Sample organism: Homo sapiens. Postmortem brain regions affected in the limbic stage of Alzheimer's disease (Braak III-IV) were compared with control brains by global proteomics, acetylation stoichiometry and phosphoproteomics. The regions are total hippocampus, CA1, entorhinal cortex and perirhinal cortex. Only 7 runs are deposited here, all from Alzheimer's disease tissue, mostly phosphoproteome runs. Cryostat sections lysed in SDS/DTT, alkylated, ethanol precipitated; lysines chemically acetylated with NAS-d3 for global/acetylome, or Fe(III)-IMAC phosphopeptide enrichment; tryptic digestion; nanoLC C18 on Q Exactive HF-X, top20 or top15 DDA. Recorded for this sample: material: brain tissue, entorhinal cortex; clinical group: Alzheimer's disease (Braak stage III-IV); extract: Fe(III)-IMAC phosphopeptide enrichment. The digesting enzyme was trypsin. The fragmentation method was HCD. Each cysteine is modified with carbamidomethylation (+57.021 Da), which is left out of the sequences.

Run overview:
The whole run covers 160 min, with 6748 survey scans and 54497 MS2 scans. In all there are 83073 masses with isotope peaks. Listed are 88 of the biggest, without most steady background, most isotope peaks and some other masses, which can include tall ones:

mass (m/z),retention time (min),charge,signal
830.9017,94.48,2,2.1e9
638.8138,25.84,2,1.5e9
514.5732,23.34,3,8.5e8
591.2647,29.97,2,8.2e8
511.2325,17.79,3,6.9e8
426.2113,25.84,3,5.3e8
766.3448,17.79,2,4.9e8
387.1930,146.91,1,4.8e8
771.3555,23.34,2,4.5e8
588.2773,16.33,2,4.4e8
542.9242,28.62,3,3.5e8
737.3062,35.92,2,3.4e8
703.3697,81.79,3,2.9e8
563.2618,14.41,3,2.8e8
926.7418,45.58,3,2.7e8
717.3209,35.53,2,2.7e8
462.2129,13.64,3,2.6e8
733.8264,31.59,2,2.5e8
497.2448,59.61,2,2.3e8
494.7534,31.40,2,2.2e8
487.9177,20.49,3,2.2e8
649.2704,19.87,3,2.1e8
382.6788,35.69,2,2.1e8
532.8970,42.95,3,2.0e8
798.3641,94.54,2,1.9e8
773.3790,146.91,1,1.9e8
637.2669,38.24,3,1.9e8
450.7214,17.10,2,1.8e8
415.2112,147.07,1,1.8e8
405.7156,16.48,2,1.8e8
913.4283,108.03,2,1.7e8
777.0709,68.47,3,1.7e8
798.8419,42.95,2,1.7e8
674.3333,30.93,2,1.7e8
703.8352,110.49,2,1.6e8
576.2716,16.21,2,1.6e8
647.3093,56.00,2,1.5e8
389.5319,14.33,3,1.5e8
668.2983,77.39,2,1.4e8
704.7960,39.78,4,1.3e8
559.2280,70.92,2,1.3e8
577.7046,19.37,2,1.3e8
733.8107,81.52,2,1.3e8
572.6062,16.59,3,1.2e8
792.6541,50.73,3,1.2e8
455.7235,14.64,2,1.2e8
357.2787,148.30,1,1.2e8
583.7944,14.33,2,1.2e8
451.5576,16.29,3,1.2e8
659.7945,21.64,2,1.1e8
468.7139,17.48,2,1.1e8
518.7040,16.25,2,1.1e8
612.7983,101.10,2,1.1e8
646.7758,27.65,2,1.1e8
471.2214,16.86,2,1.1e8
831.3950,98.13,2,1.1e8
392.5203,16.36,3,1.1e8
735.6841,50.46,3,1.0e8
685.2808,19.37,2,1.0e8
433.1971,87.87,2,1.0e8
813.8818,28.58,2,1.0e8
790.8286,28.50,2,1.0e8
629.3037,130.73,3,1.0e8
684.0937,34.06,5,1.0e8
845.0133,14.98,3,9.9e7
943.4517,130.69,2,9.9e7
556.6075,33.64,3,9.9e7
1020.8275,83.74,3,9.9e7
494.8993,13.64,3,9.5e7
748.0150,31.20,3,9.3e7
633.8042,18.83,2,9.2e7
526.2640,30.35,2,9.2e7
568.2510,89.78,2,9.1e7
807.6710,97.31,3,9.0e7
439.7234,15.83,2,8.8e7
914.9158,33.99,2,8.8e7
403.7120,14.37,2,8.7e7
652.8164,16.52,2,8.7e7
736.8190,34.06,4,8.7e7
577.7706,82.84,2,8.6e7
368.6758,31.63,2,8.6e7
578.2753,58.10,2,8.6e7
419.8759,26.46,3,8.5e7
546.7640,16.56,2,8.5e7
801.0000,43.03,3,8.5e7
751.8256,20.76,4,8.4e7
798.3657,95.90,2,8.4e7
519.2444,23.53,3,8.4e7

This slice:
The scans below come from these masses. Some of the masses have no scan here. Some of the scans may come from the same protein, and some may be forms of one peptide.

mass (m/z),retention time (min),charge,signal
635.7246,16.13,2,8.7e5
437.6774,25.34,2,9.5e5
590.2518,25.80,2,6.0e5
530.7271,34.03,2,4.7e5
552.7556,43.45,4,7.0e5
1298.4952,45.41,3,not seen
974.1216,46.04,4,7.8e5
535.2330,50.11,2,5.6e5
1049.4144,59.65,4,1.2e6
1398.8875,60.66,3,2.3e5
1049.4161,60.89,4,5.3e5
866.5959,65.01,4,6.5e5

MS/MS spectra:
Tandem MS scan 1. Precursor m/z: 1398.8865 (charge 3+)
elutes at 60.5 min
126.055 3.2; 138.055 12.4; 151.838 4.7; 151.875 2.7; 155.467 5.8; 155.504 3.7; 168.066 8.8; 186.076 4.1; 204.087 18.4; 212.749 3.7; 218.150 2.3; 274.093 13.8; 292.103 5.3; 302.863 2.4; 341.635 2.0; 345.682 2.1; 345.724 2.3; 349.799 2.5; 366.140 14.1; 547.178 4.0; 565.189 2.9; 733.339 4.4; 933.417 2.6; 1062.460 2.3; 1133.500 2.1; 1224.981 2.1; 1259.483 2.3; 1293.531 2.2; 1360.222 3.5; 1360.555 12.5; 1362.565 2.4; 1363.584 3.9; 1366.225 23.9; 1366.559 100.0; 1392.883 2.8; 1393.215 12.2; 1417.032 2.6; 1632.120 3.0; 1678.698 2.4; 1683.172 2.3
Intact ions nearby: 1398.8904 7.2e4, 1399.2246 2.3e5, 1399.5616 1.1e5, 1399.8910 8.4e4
Call: S[+79.9663]DQAEEGGSEKEGSSEKEEGEQEEGETEAEAEGEEAEAK
Confidence in the match: very low, 25%
Alternatives: SDQAEEGGS[+79.9663]EKEGSSEKEEGEQEEGETEAEAEGEEAEAK - very low, 15%; SDQAEEGGSEKEGS[+79.9663]SEKEEGEQEEGETEAEAEGEEAEAK - very low, 15%; anything else - low, 45%
Ions assigned (top candidate): y2 218.150, y7 733.339, y9 933.417, y10 1062.460, y11 1133.500, y25++ 1362.565, y13 1363.584, precursor-H3PO4+++ 1366.225, precursor-H3PO4+++ isotope 1366.559, precursor-H2O+++ 1392.883, precursor-NH3+++ 1393.215, y16 1678.698

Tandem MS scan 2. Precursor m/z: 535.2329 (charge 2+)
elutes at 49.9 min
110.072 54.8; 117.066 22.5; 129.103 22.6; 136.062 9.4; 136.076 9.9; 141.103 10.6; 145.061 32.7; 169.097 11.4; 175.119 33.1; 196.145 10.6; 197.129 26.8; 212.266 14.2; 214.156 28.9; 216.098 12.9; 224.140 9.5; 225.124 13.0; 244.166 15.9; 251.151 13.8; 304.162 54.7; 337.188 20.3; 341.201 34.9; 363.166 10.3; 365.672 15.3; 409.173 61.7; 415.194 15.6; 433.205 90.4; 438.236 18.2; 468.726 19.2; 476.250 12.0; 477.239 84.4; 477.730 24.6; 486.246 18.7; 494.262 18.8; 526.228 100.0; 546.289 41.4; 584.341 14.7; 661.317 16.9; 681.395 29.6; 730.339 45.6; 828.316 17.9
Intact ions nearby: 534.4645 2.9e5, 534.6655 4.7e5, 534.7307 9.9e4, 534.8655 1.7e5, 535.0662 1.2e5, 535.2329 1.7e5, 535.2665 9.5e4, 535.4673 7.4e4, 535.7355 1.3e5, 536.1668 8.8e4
Call: QLS[+79.9663]DIEER
Confidence in the match: high, 99%
Ions assigned: y1 175.119, a2 214.156, b2-H2O 224.140, b2-NH3 225.124, y2 304.162, y6-H3PO4++ 365.672, y3-H2O 415.194, y3 433.205, precursor-H3PO4++ 486.246, precursor-H2O++ 526.228, y4 546.289, y5 661.317, y6-H3PO4 730.339, y6 828.316

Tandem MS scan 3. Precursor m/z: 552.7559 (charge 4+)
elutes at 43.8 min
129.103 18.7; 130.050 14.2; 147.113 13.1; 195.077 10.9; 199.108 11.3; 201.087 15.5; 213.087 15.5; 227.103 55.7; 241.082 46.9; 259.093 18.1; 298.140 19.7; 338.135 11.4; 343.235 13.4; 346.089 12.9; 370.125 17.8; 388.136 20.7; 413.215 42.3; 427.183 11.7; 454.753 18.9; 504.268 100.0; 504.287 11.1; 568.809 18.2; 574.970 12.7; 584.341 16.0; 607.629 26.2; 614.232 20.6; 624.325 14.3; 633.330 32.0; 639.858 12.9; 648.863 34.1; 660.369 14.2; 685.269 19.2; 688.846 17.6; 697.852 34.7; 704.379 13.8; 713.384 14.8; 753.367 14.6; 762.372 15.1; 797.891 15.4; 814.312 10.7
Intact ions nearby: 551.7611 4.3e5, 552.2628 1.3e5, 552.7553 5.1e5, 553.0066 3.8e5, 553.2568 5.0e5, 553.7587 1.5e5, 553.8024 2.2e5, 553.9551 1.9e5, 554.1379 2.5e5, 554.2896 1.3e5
Call: EEEPEAEEEEVAAKKS[+79.9663]PVK
Confidence in the match: high, 99%
Ions assigned: y1-H2O 129.103, y1 147.113, int. EP-CO 199.108, int. EA 201.087, int. EP 227.103, b2-H2O 241.082, b2 259.093, int. PEA 298.140, y3 343.235, b3-H2O 370.125, b3 388.136, int. EPEA 427.183, y8++ 454.753, y9++ 504.287, y10++ 568.809, y11-H3PO4++ 584.341, y16+++ 607.629, b5 614.232, y11-H2O++ 624.325, y11++ 633.330, y12-H3PO4++ 648.863, b6 685.269, y12-H2O++ 688.846, y12++ 697.852, y13-H3PO4++ 713.384, y13-H2O++ 753.367, y13++ 762.372, y14++ 797.891, b7 814.312

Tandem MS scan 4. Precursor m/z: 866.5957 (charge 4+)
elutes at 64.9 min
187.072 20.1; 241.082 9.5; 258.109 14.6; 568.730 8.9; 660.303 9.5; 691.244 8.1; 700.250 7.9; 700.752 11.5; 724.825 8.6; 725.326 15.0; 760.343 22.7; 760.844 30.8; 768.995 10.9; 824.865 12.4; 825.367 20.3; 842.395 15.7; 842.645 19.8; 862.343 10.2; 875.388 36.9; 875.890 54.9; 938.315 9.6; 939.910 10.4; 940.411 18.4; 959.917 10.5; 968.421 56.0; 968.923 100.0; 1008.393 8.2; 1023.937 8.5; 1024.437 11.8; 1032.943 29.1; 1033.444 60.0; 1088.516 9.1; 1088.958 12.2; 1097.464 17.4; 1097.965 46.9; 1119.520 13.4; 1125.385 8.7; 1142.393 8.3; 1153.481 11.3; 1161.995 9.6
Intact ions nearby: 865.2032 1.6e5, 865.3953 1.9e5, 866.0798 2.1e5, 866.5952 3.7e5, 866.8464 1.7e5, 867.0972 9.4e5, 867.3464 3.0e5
Call: EGSS[+79.9663]EKEEGEQEEGETEAEAEGEEAEAKEEK
Confidence in the match: low, 45%
Alternatives: EGS[+79.9663]SEKEEGEQEEGETEAEAEGEEAEAKEEK - low, 45%
Ions assigned (top candidate): b2 187.072, int. EQ 258.109, y12++ 660.303, b12-H2O++ 691.244, b12++ 700.250, b12++ isotope 700.752, y13++ 724.825, y13++ isotope 725.326, y14++ 760.343, y14++ isotope 760.844, y15++ 824.865, y15++ isotope 825.367, precursor-NH3++++ 862.343, y16++ 875.388, y16++ isotope 875.890, b8-H2O 938.315, y17++ 939.910, y17++ isotope 940.411, y18++ 968.421, y18++ isotope 968.923, y19-H2O++ 1023.937, y19-NH3++ 1024.437, y19++ 1032.943, y19++ isotope 1033.444, y20-NH3++ 1088.958, y20++ 1097.464, y10 1119.520, b10 1142.393

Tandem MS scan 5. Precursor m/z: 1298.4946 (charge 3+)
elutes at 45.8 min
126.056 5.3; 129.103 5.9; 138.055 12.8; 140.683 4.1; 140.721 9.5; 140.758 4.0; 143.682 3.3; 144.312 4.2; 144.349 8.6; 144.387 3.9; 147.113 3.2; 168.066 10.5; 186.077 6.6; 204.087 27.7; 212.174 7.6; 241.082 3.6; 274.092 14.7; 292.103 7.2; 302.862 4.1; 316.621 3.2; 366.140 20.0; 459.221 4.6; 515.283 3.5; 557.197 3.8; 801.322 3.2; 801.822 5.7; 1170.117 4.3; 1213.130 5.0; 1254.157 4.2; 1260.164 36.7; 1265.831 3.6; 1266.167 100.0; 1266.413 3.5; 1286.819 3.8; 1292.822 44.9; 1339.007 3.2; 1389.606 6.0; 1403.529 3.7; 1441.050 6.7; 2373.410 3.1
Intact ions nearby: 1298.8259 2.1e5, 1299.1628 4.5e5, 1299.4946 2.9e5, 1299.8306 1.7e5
Call: EEEGEKEEEEGQEEEEEEDEGAKSDQAEEGGS[+79.9663]EK
Confidence in the match: low, 60%
Alternatives: anything else - low, 40%
Ions assigned: y1-H2O 129.103, y1 147.113, b2-H2O 241.082, y5-H3PO4 459.221, y5 557.197, y15++ 801.322, y15++ isotope 801.822, precursor-H3PO4+++ 1265.831, precursor-NH3+++ 1292.822, b12 1403.529

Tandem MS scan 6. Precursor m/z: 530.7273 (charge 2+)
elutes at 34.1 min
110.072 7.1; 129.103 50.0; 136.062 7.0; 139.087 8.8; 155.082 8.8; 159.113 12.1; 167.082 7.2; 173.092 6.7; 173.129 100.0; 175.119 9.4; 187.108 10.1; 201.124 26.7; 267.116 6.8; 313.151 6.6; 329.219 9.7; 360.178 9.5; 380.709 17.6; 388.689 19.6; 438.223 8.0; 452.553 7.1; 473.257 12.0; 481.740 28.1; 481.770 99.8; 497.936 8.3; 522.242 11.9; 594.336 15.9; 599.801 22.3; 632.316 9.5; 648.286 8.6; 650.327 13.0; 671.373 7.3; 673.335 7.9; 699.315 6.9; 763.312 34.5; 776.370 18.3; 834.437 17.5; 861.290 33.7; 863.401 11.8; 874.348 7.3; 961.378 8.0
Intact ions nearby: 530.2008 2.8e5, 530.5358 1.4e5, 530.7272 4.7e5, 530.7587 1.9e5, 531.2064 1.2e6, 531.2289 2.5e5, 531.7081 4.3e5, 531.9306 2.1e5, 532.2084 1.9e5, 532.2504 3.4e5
Call: VSGS[+79.9663]PSSGFR
Confidence in the match: high, 99%
Ions assigned: a2 159.113, y1 175.119, b2 187.108, b4-H3PO4 313.151, y7-H3PO4++ 360.178, y8-H3PO4++ 388.689, precursor-H3PO4++ 481.740, y6-H2O 632.316, y6 650.327, y8-H3PO4 776.370, y9-H3PO4 863.401, y8 874.348, y9 961.378

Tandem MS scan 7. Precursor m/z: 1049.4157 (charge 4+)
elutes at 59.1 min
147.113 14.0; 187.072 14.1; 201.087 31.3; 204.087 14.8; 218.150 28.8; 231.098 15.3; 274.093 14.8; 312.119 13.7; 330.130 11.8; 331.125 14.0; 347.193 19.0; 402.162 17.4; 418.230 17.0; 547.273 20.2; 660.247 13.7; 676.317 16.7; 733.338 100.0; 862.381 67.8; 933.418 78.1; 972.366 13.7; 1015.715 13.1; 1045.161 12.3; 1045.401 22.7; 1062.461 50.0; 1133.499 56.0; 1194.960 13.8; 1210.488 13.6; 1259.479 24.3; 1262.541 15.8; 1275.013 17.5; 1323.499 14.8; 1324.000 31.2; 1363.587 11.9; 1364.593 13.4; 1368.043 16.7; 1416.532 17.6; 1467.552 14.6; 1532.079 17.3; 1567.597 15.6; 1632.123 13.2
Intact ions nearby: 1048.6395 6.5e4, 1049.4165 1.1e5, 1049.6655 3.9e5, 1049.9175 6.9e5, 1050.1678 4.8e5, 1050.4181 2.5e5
Call: SDQAEEGGS[+79.9663]EKEGSSEKEEGEQEEGETEAEAEGEEAEAK
Confidence in the match: very low, 35%
Alternatives: SDQAEEGGSEKEGSS[+79.9663]EKEEGEQEEGETEAEAEGEEAEAK - very low, 25%; SDQAEEGGSEKEGS[+79.9663]SEKEEGEQEEGETEAEAEGEEAEAK - very low, 25%
Ions assigned (top candidate): y1 147.113, int. EG 187.072, int. AE 201.087, y2 218.150, int. ET 231.098, int. AEE-H2O 312.119, int. AEE 330.130, b3 331.125, y3 347.193, b4 402.162, y4 418.230, y5 547.273, b6 660.247, y6 676.317, y7 733.338, y8 862.381, y9 933.418, precursor-NH3++++ 1045.161, y10 1062.461, y11 1133.499, y12 1262.541, b24++ 1323.499, b24++ isotope 1324.000, y13 1363.587, y13 isotope 1364.593, b26++ 1416.532

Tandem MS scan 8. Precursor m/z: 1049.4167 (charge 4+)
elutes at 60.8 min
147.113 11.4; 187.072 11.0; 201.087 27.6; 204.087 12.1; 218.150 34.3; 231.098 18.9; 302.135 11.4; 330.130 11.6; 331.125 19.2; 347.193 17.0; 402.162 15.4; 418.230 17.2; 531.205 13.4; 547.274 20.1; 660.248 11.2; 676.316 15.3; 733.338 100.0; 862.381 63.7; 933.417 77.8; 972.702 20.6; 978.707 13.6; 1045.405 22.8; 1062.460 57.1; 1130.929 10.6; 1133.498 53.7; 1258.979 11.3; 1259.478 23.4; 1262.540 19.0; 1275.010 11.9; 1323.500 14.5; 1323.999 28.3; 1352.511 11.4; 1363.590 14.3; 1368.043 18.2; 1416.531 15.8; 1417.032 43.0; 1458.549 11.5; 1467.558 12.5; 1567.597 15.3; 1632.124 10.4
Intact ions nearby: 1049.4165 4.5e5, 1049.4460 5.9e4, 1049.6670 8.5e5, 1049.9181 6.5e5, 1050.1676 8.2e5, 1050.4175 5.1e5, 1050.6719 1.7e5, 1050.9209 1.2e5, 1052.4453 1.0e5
Call: SDQAEEGGSEKEGSS[+79.9663]EKEEGEQEEGETEAEAEGEEAEAK
Confidence in the match: very low, 35%
Alternatives: SDQAEEGGSEKEGS[+79.9663]SEKEEGEQEEGETEAEAEGEEAEAK - very low, 35%; SDQAEEGGS[+79.9663]EKEGSSEKEEGEQEEGETEAEAEGEEAEAK - very low, 30%
Ions assigned (top candidate): y1 147.113, int. EG 187.072, int. AE 201.087, y2 218.150, int. ET 231.098, int. TEA 302.135, int. AEE 330.130, b3 331.125, y3 347.193, b4 402.162, y4 418.230, b5 531.205, y5 547.274, b6 660.248, y6 676.316, y7 733.338, y8 862.381, y9 933.417, y10 1062.460, y11 1133.498, b23++ 1258.979, b23++ isotope 1259.478, y12 1262.540, b24++ 1323.500, b24++ isotope 1323.999, y13 1363.590, b26++ 1416.531, b26++ isotope 1417.032, b27-NH3++ 1458.549

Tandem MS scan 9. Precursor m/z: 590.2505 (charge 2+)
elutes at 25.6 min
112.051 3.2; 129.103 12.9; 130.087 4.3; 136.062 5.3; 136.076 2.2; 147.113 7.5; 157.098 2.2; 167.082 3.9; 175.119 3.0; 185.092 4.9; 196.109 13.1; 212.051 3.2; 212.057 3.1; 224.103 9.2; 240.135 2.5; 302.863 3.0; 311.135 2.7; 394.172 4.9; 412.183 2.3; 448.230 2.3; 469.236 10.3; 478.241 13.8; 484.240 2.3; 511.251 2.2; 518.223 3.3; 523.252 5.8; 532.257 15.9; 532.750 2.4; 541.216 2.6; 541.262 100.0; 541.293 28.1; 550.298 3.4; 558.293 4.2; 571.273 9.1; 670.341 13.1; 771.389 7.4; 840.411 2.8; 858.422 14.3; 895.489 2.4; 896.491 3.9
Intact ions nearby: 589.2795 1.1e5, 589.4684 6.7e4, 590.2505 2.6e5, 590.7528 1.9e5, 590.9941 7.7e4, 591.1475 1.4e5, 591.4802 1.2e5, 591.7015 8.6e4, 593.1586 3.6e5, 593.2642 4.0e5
Call: GS[+79.9663]PSTVSSSYK
Confidence in the match: fairly high, 95%
Ions assigned: y1-H2O 129.103, y1-NH3 130.087, immonium Y 136.076, y1 147.113, int. PS-CO 157.098, int. PS-H2O 167.082, int. PS 185.092, b3-H3PO4 224.103, b4-H3PO4 311.135, b5-H3PO4 412.183, y9-H2O++ 469.236, y9++ 478.241, y4 484.240, b6-H3PO4 511.251, precursor-H3PO4++ 541.262, y5 571.273, y6 670.341, y7 771.389, y8-H2O 840.411, y8 858.422

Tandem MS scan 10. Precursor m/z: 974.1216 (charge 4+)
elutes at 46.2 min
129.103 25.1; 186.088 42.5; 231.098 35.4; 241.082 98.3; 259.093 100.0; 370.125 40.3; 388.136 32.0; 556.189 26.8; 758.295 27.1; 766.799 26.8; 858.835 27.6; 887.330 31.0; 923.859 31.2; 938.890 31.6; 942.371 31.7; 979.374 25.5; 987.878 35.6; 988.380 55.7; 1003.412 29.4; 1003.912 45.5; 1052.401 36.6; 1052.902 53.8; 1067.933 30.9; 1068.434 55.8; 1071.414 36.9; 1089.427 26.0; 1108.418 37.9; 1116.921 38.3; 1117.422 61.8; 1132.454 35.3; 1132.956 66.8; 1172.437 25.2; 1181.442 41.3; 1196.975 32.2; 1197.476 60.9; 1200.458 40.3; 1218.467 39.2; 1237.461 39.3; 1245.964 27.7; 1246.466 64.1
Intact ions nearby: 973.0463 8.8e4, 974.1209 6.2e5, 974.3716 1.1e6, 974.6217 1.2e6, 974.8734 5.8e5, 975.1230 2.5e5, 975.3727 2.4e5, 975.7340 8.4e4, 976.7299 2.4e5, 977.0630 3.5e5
Call: EEEGEKEEEEGQEEEEEEDEGAKSDQAEEGGS[+79.9663]EK
Confidence in the match: low, 55%
Alternatives: EEEGEKEEEEGQEEEEEEDEGAKS[+79.9663]DQAEEGGSEK - very low, 35%
Ions assigned (top candidate): y1-H2O 129.103, int. GQ 186.088, a2 231.098, b2-H2O 241.082, b2 259.093, b3-H2O 370.125, b3 388.136, b5-H2O 556.189, b13++ 766.799, y16++ 858.835, b15-NH3++ 887.330, y18-H3PO4++ 938.890, b8-H2O 942.371, y18-NH3++ 979.374, y18++ 987.878, y18++ isotope 988.380, y19-H3PO4++ 1003.412, y19-H3PO4++ isotope 1003.912, y19++ 1052.401, y19++ isotope 1052.902, y20-H3PO4++ 1067.933, y20-H3PO4++ isotope 1068.434, b9-H2O 1071.414, b9 1089.427, y20-NH3++ 1108.418, y20++ 1116.921, y20++ isotope 1117.422, y21-H3PO4++ 1132.454, y21-H3PO4++ isotope 1132.956, y21-H2O++ 1172.437, y21++ 1181.442, y22-H3PO4++ 1196.975, y22-H3PO4++ isotope 1197.476, b10-H2O 1200.458, b10 1218.467, y22-NH3++ 1237.461, y22++ 1245.964, y22++ isotope 1246.466

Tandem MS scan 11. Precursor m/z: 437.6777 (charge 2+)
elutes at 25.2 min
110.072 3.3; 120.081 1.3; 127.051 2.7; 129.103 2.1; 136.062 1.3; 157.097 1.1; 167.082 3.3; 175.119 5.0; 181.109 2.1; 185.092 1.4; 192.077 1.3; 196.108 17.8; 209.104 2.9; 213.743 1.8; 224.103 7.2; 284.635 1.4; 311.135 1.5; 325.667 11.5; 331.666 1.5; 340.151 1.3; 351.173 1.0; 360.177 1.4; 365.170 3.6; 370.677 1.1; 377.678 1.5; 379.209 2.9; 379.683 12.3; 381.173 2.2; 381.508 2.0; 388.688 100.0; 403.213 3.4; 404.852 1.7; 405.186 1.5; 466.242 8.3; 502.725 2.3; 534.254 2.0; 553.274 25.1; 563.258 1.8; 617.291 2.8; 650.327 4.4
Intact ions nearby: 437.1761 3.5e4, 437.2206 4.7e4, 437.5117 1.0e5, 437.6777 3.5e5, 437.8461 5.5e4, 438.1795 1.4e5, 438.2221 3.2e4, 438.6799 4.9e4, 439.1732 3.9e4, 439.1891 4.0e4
Call: GS[+79.9663]PSSGFR
Confidence in the match: high, 99%
Ions assigned: immonium F 120.081, b2-H3PO4 127.051, int. PS-CO 157.097, int. PS-H2O 167.082, y1 175.119, int. PS 185.092, b3-H3PO4 224.103, b4-H3PO4 311.135, y6++ 325.667, y7-H3PO4++ 360.177, y3 379.209, precursor-H3PO4++ 388.688, y4 466.242, y5 553.274, y6 650.327

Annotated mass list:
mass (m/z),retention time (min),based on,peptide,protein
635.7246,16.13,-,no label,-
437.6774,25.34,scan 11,GS[+79.9663]PSSGFR,NEFM
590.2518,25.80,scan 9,GS[+79.9663]PSTVSSSYK,NEFM
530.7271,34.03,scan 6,VSGS[+79.9663]PSSGFR,NEFM
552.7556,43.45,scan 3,EEEPEAEEEEVAAKKS[+79.9663]PVK,NEFM
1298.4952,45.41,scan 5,EEEGEKEEEEGQEEEEEEDEGAKSDQAEEGGS[+79.9663]EK (uncertain),"NEFM, if the peptide is right"
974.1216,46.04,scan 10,EEEGEKEEEEGQEEEEEEDEGAKSDQAEEGGS[+79.9663]EK (site uncertain),NEFM
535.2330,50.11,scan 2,QLS[+79.9663]DIEER,NEFM
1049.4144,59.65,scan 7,SDQAEEGGS[+79.9663]EKEGSSEKEEGEQEEGETEAEAEGEEAEAK (site uncertain),NEFM
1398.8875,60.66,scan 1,S[+79.9663]DQAEEGGSEKEGSSEKEEGEQEEGETEAEAEGEEAEAK (only a guess),"NEFM, if the peptide is right"
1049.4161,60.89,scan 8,SDQAEEGGSEKEGSS[+79.9663]EKEEGEQEEGETEAEAEGEEAEAK (site uncertain),NEFM
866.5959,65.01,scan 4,EGSS[+79.9663]EKEEGEQEEGETEAEAEGEEAEAKEEK (site uncertain),NEFM

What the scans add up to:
- Scans 2, 3, 4, 6, 7, 8, 9, 10 and 11: 8 peptides of Neurofilament medium polypeptide (NEFM, P07197). These scans cover residues 27-36, 43-53, 344-351, 496-514 and 522-586 of its 916 residues. Scans 1 and 5 may belong here too.